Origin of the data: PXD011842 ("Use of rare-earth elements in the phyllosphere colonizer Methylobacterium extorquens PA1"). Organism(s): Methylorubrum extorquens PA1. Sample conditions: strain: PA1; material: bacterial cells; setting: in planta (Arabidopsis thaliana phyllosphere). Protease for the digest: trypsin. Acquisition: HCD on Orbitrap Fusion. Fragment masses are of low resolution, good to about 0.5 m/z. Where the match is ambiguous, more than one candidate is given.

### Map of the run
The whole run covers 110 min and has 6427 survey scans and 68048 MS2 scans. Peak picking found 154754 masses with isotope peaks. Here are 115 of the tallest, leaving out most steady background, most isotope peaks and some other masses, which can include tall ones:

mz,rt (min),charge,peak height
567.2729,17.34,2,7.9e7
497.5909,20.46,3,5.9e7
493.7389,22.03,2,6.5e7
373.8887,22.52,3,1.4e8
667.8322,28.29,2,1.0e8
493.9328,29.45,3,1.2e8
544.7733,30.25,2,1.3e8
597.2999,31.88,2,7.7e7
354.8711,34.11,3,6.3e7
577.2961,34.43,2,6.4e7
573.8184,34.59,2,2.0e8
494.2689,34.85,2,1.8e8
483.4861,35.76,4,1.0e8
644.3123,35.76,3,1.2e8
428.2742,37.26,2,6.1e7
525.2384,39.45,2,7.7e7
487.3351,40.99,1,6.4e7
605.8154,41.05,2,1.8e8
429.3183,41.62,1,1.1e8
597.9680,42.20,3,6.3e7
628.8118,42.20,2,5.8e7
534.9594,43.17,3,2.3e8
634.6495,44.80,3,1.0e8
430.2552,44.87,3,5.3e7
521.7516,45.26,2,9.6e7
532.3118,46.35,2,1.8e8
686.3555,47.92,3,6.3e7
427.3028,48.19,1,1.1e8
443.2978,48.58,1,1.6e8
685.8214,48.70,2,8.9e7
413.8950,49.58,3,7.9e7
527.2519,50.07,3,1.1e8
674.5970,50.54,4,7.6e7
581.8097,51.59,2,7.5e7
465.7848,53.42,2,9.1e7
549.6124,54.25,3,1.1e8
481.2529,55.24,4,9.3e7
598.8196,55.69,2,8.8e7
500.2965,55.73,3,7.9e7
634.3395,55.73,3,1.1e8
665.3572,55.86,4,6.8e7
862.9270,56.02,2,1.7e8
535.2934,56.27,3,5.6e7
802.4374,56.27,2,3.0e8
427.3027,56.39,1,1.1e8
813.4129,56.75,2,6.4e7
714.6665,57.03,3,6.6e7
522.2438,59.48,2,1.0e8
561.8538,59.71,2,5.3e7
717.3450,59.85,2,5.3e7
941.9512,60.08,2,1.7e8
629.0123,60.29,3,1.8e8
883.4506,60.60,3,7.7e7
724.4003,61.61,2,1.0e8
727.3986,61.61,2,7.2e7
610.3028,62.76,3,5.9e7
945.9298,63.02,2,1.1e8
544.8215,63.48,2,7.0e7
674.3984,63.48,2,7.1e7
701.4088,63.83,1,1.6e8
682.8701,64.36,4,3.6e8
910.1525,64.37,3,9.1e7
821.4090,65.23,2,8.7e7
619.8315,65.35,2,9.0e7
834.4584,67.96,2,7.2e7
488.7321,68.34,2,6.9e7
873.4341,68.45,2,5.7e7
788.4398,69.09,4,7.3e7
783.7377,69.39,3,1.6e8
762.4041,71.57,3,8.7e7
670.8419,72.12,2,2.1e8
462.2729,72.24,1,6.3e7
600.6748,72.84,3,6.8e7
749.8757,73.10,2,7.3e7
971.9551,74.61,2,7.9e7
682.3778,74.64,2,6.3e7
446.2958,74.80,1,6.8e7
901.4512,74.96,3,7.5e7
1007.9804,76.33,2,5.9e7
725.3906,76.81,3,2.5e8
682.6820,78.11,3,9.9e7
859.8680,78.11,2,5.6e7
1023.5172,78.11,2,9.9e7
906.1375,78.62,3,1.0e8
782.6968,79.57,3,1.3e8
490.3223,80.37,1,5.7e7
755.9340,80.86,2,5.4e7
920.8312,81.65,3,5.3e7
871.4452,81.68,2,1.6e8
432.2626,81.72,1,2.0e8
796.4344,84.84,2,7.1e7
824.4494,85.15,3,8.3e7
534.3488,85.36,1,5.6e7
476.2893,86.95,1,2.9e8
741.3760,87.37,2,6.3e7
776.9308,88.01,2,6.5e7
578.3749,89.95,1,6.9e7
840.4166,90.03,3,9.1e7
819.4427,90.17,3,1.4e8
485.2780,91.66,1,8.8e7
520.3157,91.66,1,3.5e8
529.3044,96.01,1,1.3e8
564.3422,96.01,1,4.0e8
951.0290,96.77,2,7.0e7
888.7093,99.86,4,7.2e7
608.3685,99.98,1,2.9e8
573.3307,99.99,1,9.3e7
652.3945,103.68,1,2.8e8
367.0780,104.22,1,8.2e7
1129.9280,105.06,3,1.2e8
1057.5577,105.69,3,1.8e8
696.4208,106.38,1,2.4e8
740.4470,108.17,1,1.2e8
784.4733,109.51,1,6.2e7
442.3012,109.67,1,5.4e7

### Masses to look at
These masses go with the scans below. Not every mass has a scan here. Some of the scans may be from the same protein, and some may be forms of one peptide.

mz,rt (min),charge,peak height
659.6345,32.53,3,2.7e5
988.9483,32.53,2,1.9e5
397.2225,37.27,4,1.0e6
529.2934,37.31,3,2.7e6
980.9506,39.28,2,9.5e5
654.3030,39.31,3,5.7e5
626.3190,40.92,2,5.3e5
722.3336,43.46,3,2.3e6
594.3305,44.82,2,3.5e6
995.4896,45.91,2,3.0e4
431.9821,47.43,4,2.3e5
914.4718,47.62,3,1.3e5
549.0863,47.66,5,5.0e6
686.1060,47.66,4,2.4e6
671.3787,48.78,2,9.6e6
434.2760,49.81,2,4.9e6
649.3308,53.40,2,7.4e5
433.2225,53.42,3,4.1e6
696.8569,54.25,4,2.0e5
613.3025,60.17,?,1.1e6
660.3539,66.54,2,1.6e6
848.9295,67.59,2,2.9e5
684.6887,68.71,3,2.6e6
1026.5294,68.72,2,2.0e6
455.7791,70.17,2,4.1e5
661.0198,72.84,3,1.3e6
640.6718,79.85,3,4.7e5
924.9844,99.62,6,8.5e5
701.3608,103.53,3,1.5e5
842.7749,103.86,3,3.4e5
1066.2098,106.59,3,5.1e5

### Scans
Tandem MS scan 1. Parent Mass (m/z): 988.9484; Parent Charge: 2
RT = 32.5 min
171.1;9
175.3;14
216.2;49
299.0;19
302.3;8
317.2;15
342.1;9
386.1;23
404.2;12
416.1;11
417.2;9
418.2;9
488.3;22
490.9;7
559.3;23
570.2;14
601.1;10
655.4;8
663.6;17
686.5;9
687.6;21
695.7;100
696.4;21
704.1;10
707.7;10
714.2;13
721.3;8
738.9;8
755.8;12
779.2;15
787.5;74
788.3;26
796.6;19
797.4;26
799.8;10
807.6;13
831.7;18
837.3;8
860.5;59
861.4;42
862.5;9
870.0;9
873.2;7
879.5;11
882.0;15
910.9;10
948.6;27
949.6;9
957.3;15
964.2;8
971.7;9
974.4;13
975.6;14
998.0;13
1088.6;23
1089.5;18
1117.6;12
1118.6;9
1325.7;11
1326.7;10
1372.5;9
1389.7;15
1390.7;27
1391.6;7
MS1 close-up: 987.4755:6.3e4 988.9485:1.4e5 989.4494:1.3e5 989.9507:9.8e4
Hits:
1. SQTSPSPGFNNPGM[Oxidation]AAQNR (98%)
Peak labels: y1 175.3 | b2 216.2 | b3 317.2 | b4 404.2 | y4 488.3 | y5 559.3 | y13++ 695.7 | y14++ 738.9 | y15++ 787.5 | y8 860.5 | y8 isotope 861.4 | y9 974.4 | y10 1088.6 | y10 isotope 1089.5 | b11 1117.6 | b11 isotope 1118.6 | y13 1389.7

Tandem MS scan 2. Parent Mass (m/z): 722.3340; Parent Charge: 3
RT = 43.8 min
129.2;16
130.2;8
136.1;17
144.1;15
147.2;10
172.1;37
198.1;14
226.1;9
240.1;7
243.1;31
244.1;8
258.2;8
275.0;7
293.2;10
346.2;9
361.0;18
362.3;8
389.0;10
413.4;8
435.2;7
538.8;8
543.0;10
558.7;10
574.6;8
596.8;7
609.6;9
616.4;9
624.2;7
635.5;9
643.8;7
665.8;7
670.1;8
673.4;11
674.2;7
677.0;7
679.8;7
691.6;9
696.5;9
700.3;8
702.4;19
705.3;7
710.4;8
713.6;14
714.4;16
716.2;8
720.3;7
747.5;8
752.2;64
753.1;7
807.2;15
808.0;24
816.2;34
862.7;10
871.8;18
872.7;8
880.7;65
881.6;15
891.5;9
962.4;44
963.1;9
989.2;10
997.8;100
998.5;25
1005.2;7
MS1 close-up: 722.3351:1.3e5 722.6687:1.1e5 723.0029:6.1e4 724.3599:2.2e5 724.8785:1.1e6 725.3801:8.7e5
Hits: no confident match

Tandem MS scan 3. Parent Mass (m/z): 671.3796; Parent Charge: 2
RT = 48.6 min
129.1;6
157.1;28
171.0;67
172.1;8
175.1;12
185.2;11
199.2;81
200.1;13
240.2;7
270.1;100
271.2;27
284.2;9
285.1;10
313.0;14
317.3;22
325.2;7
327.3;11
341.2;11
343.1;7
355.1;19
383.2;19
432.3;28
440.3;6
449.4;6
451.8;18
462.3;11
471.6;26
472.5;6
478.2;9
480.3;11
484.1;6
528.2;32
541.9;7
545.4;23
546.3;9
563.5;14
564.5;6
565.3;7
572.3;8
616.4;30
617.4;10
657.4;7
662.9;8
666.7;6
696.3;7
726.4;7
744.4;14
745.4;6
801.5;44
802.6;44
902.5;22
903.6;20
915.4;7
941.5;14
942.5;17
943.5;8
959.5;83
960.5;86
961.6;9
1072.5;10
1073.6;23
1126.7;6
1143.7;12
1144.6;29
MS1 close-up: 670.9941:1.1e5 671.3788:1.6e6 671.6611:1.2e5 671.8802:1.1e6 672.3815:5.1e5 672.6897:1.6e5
Hits:
1. VVALGTGQALDAAR (99%)
Peak labels: y1-H2O 157.1 | a2 171.0 | y1 175.1 | b2 199.2 | b3 270.1 | y3 317.3 | b4 383.2 | y4 432.3 | b5 440.3 | y9++ 451.8 | y10++ 480.3 | y5 545.4 | y5 isotope 546.3 | y12-H2O++ 563.5 | y12++ 572.3 | y6 616.4 | y6 isotope 617.4 | y7 744.4 | y7 isotope 745.4 | y8 801.5 | y9 902.5 | y10-H2O 941.5 | y10-NH3 942.5 | y10-NH3 isotope 943.5 | y10 959.5 | y11 1072.5 | y12-NH3 1126.7 | y12 1143.7

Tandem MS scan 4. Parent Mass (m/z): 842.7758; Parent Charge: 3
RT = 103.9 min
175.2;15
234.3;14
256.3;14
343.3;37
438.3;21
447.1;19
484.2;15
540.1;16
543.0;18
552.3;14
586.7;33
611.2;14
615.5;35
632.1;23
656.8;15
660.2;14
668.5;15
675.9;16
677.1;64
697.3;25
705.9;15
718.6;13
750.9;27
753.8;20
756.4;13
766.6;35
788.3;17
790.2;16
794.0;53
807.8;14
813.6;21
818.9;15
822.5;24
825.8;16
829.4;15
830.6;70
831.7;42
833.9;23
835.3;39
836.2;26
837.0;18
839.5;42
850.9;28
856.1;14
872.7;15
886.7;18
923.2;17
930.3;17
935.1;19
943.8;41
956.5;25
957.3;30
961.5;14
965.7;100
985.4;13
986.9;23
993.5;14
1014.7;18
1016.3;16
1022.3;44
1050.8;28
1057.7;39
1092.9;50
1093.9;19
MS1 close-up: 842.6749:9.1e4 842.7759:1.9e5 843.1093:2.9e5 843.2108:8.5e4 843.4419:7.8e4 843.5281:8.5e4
Hits:
1. DLLAALADHSTFLWSLASRDPAR (80%)
Peak labels: y1 175.2 | y3 343.3 | b5 484.2 | b7 668.5 | y15++ 872.7 | y16++ 930.3 | y17++ 965.7 | y18++ 1022.3 | y19++ 1057.7 | b20++ or y20++ 1092.9

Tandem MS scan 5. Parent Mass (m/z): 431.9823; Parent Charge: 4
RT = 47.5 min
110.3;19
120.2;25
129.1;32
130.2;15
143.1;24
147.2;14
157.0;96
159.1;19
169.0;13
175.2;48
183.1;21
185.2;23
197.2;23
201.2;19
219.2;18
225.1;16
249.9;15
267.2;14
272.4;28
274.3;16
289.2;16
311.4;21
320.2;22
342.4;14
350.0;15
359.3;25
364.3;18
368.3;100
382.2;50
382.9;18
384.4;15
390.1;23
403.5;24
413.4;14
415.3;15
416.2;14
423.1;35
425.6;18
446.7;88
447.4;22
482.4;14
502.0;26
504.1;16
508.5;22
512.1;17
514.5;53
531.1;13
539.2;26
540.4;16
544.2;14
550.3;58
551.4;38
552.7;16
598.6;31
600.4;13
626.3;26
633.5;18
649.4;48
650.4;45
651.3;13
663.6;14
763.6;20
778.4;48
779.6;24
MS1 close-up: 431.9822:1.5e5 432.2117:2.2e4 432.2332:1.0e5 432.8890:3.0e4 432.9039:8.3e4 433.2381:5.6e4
Hits:
1. ALLGRPDSHEVFLDR (99%)
Peak labels: imm(H) 110.3 | imm(F) 120.2 | a2 or y1-H2O 157.0 | y1 175.2 | b2 185.2 | y8++ 502.0 | y13+++ 514.5 | y4 550.3 | y5 649.4 | y6 778.4

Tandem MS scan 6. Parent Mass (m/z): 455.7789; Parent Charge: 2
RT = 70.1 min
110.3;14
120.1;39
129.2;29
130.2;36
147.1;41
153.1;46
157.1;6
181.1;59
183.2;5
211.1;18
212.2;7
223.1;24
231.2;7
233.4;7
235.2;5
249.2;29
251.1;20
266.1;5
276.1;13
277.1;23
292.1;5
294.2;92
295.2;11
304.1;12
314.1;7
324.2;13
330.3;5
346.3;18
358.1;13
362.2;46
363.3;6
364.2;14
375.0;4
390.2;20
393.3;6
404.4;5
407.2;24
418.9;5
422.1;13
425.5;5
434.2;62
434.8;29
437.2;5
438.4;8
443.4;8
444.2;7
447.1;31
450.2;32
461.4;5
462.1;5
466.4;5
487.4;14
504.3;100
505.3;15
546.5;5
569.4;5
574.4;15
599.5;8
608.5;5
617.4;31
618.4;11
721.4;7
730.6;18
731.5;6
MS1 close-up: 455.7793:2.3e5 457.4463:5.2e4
Hits: unknown

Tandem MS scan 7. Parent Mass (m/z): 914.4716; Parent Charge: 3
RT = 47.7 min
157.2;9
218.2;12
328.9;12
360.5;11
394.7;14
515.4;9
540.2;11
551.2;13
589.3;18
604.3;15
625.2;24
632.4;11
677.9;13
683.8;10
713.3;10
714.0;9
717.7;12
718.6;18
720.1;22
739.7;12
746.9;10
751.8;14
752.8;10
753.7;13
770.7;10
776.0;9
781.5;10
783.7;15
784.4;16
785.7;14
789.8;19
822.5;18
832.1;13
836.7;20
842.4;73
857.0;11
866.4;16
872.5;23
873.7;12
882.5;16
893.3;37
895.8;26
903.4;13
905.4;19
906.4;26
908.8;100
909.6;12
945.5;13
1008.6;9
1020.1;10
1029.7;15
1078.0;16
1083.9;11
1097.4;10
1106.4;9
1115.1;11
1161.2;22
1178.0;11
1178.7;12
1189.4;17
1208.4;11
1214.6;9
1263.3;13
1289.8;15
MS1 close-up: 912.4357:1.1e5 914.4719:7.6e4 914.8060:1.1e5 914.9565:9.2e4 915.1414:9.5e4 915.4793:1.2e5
Hits:
1. RGDADVVLVHDRPAEDKFVAEGFAK (90%)
Peak labels: y2 218.2 | b5 515.4 | y5 551.2 | b11++ 589.3 | y6-H2O 604.3 | b7 713.3 | b14++ 751.8 | b23+++ 842.4 | b22++ 1189.4

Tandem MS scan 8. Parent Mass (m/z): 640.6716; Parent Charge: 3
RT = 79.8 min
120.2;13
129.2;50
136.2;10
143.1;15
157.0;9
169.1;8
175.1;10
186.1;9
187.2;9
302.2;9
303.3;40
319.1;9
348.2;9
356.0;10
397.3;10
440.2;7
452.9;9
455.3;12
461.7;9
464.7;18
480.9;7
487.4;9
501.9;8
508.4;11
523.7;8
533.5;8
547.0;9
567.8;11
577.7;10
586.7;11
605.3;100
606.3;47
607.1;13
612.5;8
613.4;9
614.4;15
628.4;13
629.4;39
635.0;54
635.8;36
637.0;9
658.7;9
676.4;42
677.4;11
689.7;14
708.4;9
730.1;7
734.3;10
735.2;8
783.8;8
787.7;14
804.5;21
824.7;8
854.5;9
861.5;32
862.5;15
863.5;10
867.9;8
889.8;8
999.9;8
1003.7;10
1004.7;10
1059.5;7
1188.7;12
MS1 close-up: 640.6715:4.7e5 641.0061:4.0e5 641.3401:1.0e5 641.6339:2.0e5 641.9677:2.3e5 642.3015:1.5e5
Hits:
1. GVDDAFKAIAAGQAPFVSR (99%)
Peak labels: imm(F) 120.2 | a2 129.2 | y1 175.1 | y5++ or b6++ 303.3 | b5-H2O 440.2 | y4 508.4 | b6 or y5 605.3 | prec-H2O+++ 635.0 | y13++ or b14++ 658.7 | y6 676.4 | y6 isotope 677.4 | y7 or b8 804.5 | y8 861.5 | y8 isotope 862.5 | y10 1003.7 | b11 1059.5

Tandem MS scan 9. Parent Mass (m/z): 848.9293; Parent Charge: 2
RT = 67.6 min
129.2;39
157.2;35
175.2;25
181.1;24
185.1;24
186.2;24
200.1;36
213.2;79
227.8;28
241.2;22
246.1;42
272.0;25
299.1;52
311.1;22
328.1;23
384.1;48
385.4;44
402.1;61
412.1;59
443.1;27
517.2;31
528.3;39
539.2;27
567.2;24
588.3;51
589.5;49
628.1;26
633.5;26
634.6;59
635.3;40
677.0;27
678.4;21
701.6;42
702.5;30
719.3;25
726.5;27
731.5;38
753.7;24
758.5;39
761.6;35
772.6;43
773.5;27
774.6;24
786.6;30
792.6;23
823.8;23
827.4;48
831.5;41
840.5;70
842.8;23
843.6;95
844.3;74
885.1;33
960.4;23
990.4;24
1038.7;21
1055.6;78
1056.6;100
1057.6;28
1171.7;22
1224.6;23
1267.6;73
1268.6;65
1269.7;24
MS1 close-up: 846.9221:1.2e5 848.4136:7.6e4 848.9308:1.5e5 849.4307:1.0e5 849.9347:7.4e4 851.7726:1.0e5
Hits:
1. ALSGTPDPDAALANLDR (99%)
Peak labels: a2 157.2 | y1 175.2 | b2 185.1 | b4-H2O 311.1 | y4 517.2 | y10++ 528.3 | y5 588.3 | y12++ 634.6 | y6 701.6 | y7 772.6 | y7 isotope 773.5 | y8 843.6 | y10 1055.6 | y12 1267.6 | y12 isotope 1268.6

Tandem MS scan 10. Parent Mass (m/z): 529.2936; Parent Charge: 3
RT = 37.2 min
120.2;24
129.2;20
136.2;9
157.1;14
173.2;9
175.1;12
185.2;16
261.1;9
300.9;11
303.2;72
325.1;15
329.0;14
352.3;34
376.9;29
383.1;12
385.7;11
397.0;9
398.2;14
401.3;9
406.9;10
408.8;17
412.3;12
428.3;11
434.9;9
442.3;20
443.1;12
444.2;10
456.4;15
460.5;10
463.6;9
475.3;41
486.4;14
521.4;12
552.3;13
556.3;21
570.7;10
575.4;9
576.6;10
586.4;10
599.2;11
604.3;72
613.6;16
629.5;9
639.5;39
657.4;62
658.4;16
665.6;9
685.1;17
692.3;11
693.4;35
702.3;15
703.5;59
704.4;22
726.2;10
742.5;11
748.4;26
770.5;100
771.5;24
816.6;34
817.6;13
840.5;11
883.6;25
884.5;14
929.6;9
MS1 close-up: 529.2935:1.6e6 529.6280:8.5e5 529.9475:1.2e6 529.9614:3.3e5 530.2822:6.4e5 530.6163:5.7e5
Hits:
1. NRGDLTILVEGDKR (99%)
Peak labels: b2++ 136.2 | y1 175.1 | y2 303.2 | y6++ 352.3 | y3-NH3 401.3 | y7++ 408.8 | b8++ 442.3 | y4 475.3 | b5 556.3 | y5-H2O 586.4 | y5 604.3 | b6-H2O 639.5 | b6 657.4 | y6 703.5 | y6 isotope 704.4 | b7 770.5 | b7 isotope 771.5 | y7 816.6 | y7 isotope 817.6 | b8 883.6 | b8 isotope 884.5 | y8 929.6

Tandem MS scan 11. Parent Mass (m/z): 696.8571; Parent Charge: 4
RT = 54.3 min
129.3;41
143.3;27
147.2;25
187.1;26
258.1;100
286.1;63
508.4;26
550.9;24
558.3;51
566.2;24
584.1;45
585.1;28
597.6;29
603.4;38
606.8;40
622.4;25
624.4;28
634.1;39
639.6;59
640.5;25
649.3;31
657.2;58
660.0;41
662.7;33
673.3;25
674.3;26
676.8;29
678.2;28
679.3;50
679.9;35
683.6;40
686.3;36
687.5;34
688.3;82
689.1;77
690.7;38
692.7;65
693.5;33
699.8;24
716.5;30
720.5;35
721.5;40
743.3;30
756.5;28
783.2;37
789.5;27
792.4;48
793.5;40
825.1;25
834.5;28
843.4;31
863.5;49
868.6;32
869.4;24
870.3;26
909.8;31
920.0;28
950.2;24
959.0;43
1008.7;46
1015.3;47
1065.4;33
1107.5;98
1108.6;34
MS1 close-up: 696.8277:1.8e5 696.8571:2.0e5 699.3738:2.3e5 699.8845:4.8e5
Hits:
1. [Carbamyl]-RGDADVVLVHDRPAEDKFVAEGFAK (30%)
Peak labels: b2++ or y1-H2O 129.3 | y1 147.2 | b5 558.3 | y6 622.4 | b6 657.2 | prec-H2O++++ 692.7 | y7 721.5 | y20+++ 743.3 | b7 756.5 | y14++ 783.2 | y8 868.6 | y18++ 1015.3

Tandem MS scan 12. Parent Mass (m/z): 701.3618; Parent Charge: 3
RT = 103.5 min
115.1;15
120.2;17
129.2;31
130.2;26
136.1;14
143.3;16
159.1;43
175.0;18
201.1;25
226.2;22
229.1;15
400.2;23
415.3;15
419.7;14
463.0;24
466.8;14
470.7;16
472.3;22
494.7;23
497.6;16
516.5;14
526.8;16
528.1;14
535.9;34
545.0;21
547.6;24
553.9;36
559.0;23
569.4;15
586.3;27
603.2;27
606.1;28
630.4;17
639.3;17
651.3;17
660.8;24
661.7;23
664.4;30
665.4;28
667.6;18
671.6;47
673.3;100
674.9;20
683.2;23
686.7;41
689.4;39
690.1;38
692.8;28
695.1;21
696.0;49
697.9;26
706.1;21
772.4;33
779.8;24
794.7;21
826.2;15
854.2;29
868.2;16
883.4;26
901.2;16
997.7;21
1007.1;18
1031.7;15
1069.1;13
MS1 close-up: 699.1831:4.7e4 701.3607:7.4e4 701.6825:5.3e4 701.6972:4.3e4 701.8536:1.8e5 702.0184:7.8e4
Hits:
1. [Carbamyl]-VKEGQAFIDWLVSPEGQR (85%)
Peak labels: a1 115.1 | imm(F) 120.2 | b2++ 136.1 | imm(W) 159.1 | y1 175.0 | b4++ 229.1 | b3 400.2 | y4-NH3 472.3 | b9++ 516.5 | y5 586.3 | b6-NH3 639.3 | y6 673.3 | y7 772.4 | b9 1031.7

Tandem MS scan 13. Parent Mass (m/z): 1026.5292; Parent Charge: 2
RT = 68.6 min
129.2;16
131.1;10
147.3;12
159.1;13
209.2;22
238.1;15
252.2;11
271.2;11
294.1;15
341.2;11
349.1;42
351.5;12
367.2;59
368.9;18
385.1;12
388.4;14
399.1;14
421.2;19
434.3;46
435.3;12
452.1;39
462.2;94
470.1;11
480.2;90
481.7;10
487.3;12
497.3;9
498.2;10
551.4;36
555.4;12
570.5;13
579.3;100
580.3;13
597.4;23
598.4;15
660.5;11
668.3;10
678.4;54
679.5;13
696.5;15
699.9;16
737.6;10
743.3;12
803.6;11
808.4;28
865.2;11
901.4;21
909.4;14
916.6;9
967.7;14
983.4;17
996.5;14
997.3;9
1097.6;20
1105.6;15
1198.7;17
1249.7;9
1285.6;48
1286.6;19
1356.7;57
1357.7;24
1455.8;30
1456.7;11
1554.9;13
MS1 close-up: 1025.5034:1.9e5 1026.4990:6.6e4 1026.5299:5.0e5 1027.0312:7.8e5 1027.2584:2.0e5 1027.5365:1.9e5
Hits:
1. EPASIVVASTTSTEQSGLFK (99%)
Peak labels: y1-H2O 129.2 | y1 147.3 | b2-H2O 209.2 | y2 294.1 | b4-H2O 367.2 | b4 385.1 | b5-H2O 480.2 | b5 498.2 | y5 551.4 | b6-H2O 579.3 | b6-H2O isotope 580.3 | b6 597.4 | b7-H2O 678.4 | b7 696.5 | y7 808.4 | y8 909.4 | y9 996.5 | y9 isotope 997.3 | y10 1097.6 | y11 1198.7 | y12 1285.6 | y12 isotope 1286.6 | y13 1356.7 | y13 isotope 1357.7 | y14 1455.8 | y14 isotope 1456.7 | y15 1554.9

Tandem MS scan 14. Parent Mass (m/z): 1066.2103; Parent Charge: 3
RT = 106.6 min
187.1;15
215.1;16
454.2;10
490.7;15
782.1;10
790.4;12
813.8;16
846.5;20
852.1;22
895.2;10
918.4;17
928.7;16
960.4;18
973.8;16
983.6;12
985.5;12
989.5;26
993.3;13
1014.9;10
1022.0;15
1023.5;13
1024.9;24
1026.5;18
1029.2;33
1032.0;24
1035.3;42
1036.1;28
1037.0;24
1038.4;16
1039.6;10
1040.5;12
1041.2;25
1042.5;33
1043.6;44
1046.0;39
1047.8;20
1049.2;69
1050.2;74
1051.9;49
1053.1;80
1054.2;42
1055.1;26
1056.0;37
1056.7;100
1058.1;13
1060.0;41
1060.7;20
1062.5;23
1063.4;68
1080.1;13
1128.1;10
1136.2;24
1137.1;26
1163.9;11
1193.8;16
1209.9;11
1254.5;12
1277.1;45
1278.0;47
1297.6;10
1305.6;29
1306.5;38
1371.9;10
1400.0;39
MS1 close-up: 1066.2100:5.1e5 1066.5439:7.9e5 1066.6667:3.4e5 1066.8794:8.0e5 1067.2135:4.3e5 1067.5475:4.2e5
Hits:
1. DVGQGMGPALNTASSLGAYILADRGTWLSFK (60%)
Peak labels: a2 187.1 | b2 215.1 | y18++ 993.3 | b11-NH3 1023.5 | b11 1040.5 | y21++ 1136.2 | y24++ 1277.1 | y25++ 1305.6

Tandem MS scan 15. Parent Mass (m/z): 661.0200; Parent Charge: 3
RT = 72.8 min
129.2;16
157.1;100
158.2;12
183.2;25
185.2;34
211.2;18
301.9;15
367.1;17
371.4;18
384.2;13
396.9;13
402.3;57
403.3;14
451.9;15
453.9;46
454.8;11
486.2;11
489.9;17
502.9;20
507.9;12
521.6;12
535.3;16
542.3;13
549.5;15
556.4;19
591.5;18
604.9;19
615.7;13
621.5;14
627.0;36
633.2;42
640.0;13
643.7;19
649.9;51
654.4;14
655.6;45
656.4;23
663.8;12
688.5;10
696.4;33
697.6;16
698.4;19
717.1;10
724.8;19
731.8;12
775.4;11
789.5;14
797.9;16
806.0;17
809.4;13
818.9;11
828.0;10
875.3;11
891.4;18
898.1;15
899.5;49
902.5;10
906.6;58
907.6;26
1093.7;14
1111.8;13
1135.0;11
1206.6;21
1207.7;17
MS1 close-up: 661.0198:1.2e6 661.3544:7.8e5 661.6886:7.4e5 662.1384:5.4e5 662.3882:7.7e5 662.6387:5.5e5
Hits:
1. AIADYKINGEPLFFPSAK (99%)
Peak labels: a2 157.1 | b2 185.2 | b4 371.4 | y4 402.3 | y4 isotope 403.3 | y8++ 453.9 | y5 549.5 | b12++ 643.7 | y6 696.4 | b13++ 717.1 | y13++ 724.8 | b7 775.4 | y14++ 806.0 | y7 809.4 | y8 906.6 | y8 isotope 907.6 | y11 1206.6 | y11 isotope 1207.7

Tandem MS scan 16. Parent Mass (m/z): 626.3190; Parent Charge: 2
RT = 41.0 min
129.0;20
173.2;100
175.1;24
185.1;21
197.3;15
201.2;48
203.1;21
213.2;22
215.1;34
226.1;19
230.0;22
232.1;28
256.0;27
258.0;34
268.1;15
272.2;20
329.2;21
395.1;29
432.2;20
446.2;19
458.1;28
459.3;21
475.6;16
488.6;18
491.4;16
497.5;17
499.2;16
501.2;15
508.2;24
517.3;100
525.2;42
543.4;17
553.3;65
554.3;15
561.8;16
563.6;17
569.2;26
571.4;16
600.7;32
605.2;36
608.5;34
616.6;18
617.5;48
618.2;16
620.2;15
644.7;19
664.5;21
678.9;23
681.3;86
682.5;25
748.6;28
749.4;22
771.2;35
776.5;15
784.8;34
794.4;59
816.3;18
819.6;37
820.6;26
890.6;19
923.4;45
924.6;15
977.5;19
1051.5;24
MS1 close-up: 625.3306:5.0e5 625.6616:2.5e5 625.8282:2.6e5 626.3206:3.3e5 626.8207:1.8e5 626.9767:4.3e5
Hits:
1. SLQEIQSAYGR (99%)
Peak labels: a2 173.2 | y1 175.1 | b2 201.2 | y2 232.1 | b3 329.2 | y3 395.1 | b4 458.1 | y5 553.3 | y5 isotope 554.3 | b5 571.4 | prec-H2O++ 617.5 | y6 681.3 | y6 isotope 682.5 | y7 794.4 | y8 923.4 | y8 isotope 924.6 | y9 1051.5

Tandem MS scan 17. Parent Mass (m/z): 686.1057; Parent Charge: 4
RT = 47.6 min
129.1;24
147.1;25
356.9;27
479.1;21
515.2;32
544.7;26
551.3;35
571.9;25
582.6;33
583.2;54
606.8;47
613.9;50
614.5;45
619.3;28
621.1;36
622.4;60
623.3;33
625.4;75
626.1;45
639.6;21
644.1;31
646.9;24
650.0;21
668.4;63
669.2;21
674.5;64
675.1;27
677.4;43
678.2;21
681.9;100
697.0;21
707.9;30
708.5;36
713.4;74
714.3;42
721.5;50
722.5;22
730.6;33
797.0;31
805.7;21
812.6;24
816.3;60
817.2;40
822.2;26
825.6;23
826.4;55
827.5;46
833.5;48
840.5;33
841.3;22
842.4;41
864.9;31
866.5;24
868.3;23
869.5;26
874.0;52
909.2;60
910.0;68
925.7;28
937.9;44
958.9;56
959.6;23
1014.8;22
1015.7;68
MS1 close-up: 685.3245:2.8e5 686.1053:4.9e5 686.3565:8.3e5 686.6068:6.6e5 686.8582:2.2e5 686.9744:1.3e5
Same neutral mass as scan 7, in a different charge state and at about the same time. Recurring here: that scan's b5, b7, b23+++ and y5.
Hits:
1. RGDADVVLVHDRPAEDKFVAEGFAK (99%)
Peak labels: a1 or y1-H2O 129.1 | y1 147.1 | b5 515.2 | b15+++ 544.7 | y5 551.3 | b6 614.5 | y6 622.4 | y17+++ 639.6 | y18+++ 677.4 | prec-H2O++++ 681.9 | b7 713.4 | b7 isotope 714.3 | y7 721.5 | y7 isotope 722.5 | b15++ 816.3 | b8 826.4 | y15++ 840.5 | b23+++ 842.4 | y8 868.3 | y16++ 909.2 | b9 925.7 | b17++ 937.9 | y17++ 958.9

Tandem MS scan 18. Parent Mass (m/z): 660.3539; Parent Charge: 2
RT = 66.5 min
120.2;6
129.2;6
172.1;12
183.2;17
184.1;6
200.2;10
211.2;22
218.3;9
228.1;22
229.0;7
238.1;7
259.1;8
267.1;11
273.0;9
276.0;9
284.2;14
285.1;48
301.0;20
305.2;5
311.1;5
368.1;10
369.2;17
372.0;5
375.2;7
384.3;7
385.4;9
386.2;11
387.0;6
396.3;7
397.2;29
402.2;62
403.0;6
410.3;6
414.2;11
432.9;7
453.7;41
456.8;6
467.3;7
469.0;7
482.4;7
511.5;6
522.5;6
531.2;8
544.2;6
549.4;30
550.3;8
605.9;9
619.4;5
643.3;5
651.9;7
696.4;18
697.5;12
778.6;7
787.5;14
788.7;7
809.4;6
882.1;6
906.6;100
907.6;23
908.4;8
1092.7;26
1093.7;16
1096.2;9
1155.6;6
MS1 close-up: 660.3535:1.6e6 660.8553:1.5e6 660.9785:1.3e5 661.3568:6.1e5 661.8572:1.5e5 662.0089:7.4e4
Against scan 15, the neutral mass is about 661.34 Da lighter. The peaks in common include scan 15's y4, y5, y6, y7, y8 and y8++.
Hits:
1. INGEPLFFPSAK (99%)
Peak labels: imm(F) 120.2 | y1-H2O 129.2 | a2 or y2-H2O 200.2 | b2-NH3 211.2 | y2 218.3 | b2 228.1 | b3-H2O 267.1 | b3 285.1 | y3 305.2 | y4-H2O 384.3 | a4 386.2 | b4-H2O 396.3 | b4-NH3 397.2 | y4 402.2 | y4 isotope 403.0 | b4 414.2 | y8++ 453.7 | y5-H2O 531.2 | y5 549.4 | y5 isotope 550.3 | y6 696.4 | y7 809.4 | y8 906.6 | y8 isotope 907.6 | y10 1092.7 | y10 isotope 1093.7 | b11-H2O 1155.6

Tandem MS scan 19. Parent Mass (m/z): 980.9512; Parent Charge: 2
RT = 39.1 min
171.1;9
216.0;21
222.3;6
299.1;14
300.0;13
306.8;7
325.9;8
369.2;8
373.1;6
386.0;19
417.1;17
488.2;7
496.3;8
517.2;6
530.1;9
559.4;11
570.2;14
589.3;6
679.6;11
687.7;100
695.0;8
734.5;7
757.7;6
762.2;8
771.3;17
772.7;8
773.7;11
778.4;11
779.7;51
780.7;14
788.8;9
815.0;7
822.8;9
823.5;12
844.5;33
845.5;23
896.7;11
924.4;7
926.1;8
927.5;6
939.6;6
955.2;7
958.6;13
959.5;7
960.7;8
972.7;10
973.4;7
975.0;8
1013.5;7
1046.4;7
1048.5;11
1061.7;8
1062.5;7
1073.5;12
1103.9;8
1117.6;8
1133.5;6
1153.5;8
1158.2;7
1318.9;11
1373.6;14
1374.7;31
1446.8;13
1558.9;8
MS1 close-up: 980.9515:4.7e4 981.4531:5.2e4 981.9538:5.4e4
Against scan 1, the neutral mass is about 15.99 Da lighter. Shared peaks include scan 1's b2, b11, y4 and y5. Moved by the same mass, divided by the ion's charge: that scan's y8 to 844.5, y9 to 958.6, y13 to 1373.6, y13++ to 687.7, y15++ to 779.7.
Hits:
1. SQTSPSPGFNNPGMAAQNR (99%)
Peak labels: b2 216.0 | b3-H2O 299.1 | b4-H2O 386.0 | y3 417.1 | y4 488.2 | y5 559.4 | b6-H2O 570.2 | y13++ 687.7 | y15++ 779.7 | y8 844.5 | y9 958.6 | y9 isotope 959.5 | b11 1117.6 | y13 1373.6 | a14 1374.7

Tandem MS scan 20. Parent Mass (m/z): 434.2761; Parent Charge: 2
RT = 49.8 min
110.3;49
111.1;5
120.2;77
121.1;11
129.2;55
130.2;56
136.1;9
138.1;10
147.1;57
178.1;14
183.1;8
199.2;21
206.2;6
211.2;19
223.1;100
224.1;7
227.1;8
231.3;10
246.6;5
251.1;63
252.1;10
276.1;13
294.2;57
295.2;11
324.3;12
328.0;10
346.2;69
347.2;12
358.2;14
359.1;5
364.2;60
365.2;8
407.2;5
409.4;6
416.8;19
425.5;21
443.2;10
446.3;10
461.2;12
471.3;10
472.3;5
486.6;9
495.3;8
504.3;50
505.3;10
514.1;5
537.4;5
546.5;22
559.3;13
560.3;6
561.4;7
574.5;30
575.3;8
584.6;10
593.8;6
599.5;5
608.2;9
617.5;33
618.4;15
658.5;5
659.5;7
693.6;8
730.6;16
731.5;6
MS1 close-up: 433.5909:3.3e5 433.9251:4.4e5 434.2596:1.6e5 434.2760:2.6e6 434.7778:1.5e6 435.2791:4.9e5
Hits:
1. HILPLFK (99%)
Peak labels: imm(F) 120.2 | y1-H2O 129.2 | y1 147.1 | a2 223.1 | b2 251.1 | y2 294.2 | b3-H2O 346.2 | b3 364.2 | b3 isotope 365.2 | y3 407.2 | prec-H2O++ 425.5 | b4-H2O 443.2 | b4 461.2 | y4 504.3 | y4 isotope 505.3 | b5 574.5 | b5 isotope 575.3 | y5-H2O 599.5 | y5 617.5 | y5 isotope 618.4 | y6 730.6 | y6 isotope 731.5

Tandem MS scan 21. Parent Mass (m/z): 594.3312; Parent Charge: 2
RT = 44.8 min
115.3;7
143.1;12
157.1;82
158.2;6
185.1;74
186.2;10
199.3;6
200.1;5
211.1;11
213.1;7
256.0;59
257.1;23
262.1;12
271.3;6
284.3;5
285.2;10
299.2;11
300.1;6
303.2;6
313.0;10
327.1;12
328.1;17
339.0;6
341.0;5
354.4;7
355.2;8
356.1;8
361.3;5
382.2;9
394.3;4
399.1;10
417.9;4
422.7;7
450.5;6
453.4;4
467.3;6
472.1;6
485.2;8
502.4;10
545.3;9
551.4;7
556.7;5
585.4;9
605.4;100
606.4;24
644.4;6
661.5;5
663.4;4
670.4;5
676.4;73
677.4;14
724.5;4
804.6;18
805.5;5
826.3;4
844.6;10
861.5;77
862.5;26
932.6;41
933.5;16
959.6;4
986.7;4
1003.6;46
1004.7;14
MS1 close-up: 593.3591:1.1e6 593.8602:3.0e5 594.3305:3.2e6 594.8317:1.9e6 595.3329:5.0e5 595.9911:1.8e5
Relative to scan 8, this peptide measures about 732.35 Da lighter. Shared peaks include that scan's y6, y8 and y10. Moved by the same mass: scan 8's b11 to 327.1 (b4 here).
Hits:
1. AIAAGQAPFVSR (99%)
Peak labels: a2 157.1 | b2 185.1 | b3 256.0 | y2 262.1 | a4 299.2 | b4 327.1 | y3 361.3 | y10++ 502.4 | prec-H2O++ 585.4 | y5 605.4 | y5 isotope 606.4 | b8-NH3 663.4 | y6 676.4 | y6 isotope 677.4 | y7 804.6 | y7 isotope 805.5 | y8 861.5 | y8 isotope 862.5 | y9 932.6 | y9 isotope 933.5 | y10 1003.6 | y10 isotope 1004.7

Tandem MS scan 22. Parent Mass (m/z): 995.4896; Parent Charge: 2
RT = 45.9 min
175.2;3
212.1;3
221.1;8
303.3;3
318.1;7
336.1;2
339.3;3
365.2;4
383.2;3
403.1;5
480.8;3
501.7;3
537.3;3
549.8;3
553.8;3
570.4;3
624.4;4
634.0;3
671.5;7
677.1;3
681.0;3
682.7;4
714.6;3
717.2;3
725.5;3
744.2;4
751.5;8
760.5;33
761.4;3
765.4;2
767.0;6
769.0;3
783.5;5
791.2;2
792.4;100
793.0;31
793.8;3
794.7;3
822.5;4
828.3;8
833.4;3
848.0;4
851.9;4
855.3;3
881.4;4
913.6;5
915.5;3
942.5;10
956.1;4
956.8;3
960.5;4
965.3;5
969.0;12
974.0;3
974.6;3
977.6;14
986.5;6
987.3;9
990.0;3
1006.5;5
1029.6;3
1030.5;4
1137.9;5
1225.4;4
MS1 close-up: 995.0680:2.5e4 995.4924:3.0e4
Hits:
1. TFSAPPSTATSPGAM[Oxidation]GPIQR (90%)
Peak labels: y1 175.2 | a2 221.1 | y2 303.3 | b3-H2O 318.1 | b3 336.1 | y5 570.4 | y16++ 792.4 | y9 942.5 | prec-NH3++ 987.3 | y10 1029.6 | b11-H2O 1030.5

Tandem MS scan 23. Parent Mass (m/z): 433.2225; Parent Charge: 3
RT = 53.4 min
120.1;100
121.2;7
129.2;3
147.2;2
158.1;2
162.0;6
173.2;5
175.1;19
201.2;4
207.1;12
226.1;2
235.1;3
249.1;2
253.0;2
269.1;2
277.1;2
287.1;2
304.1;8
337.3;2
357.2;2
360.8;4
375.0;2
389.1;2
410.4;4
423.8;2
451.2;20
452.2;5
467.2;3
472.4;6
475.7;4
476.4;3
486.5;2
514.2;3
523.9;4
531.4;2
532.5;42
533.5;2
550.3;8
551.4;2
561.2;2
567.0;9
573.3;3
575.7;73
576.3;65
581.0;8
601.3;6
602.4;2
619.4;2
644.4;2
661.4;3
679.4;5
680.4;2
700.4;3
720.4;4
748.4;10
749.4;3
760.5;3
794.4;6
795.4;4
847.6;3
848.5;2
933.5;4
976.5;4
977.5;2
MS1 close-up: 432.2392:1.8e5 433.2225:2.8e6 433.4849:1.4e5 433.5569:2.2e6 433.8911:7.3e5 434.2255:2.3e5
Hits:
1. FSLRDEVFER (99%)
Peak labels: imm(F) 120.1 | y1-NH3 158.1 | y1 175.1 | a2 207.1 | b2 235.1 | y2-NH3 287.1 | y2 304.1 | y3 451.2 | y3 isotope 452.2 | y8++ 532.5 | y4 550.3 | y4 isotope 551.4 | y9-H2O++ 567.0 | y9++ 575.7 | b5-H2O 601.3 | b5 619.4 | y5-H2O 661.4 | y5 679.4 | y5 isotope 680.4 | b6 748.4 | b6 isotope 749.4 | y6 794.4 | y6 isotope 795.4 | b7 847.6 | b7 isotope 848.5 | b8-H2O 976.5

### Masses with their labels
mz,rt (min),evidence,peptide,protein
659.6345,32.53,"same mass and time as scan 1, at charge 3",SQTSPSPGFNNPGM[Oxidation]AAQNR,TIM44-like domain-containing protein (A0AAX3WLQ0)
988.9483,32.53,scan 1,SQTSPSPGFNNPGM[Oxidation]AAQNR,TIM44-like domain-containing protein (A0AAX3WLQ0)
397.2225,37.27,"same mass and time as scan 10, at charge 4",NRGDLTILVEGDKR,modB
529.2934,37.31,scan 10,NRGDLTILVEGDKR,modB
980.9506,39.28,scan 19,SQTSPSPGFNNPGMAAQNR,TIM44-like domain-containing protein (A0AAX3WLQ0)
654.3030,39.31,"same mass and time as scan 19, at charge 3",SQTSPSPGFNNPGMAAQNR,TIM44-like domain-containing protein (A0AAX3WLQ0)
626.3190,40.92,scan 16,SLQEIQSAYGR,TIM44-like domain-containing protein (A0AAX3WLQ0)
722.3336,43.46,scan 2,unlabelled,-
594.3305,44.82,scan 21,AIAAGQAPFVSR,modB
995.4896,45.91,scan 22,TFSAPPSTATSPGAM[Oxidation]GPIQR,TIM44-like domain-containing protein (A0AAX3WLQ0)
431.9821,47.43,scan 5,ALLGRPDSHEVFLDR,glnE
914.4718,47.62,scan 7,RGDADVVLVHDRPAEDKFVAEGFAK,modB
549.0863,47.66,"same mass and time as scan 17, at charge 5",RGDADVVLVHDRPAEDKFVAEGFAK,modB
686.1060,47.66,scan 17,RGDADVVLVHDRPAEDKFVAEGFAK,modB
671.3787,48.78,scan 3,VVALGTGQALDAAR,modB
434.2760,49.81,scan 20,HILPLFK,modB
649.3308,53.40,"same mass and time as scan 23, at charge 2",FSLRDEVFER,TIM44-like domain-containing protein (A0AAX3WLQ0)
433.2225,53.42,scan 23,FSLRDEVFER,TIM44-like domain-containing protein (A0AAX3WLQ0)
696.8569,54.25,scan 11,[Carbamyl]-RGDADVVLVHDRPAEDKFVAEGFAK (only a guess),"modB, if the peptide is right"
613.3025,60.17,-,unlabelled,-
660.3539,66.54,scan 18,INGEPLFFPSAK,modB
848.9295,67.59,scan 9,ALSGTPDPDAALANLDR,glnE
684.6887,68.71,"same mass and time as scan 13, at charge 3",EPASIVVASTTSTEQSGLFK,modB
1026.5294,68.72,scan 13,EPASIVVASTTSTEQSGLFK,modB
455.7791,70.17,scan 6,unlabelled,-
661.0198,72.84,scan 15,AIADYKINGEPLFFPSAK,modB
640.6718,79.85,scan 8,GVDDAFKAIAAGQAPFVSR,modB
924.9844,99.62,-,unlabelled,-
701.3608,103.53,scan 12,[Carbamyl]-VKEGQAFIDWLVSPEGQR,modB
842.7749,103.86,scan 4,DLLAALADHSTFLWSLASRDPAR (uncertain),"a variant or close relative of glnE, if the peptide is right"
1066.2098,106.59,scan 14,DVGQGMGPALNTASSLGAYILADRGTWLSFK (uncertain),"modB, if the peptide is right"

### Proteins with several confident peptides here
- Scans 1, 16, 19, 22 and 23: 4 peptides of TIM44-like domain-containing protein (KEC54_12730, A0AAX3WLQ0, Methylorubrum extorquens). These scans cover residues 45-83, 202-212 and 274-283 of its 319 residues.
- Scans 3, 7, 8, 10, 12, 13, 15, 17, 18, 20 and 21: 10 peptides of Molybdate or tungstate transport (modB, A0A2N9AQE1, Methylorubrum extorquens). These scans cover residues 26-52, 61-99, 125-143, 205-218 and 238-273 of its 275 residues. Scans 11 and 14 may belong here too.
- Scans 5 and 9: 2 peptides of Bifunctional glutamine synthetase adenylyltransferase/adenylyl-removing enzyme (glnE, B7KZ36, Methylorubrum extorquens). These scans cover residues 541-557 and 627-641 of its 985 residues. Scan 4 may belong here too.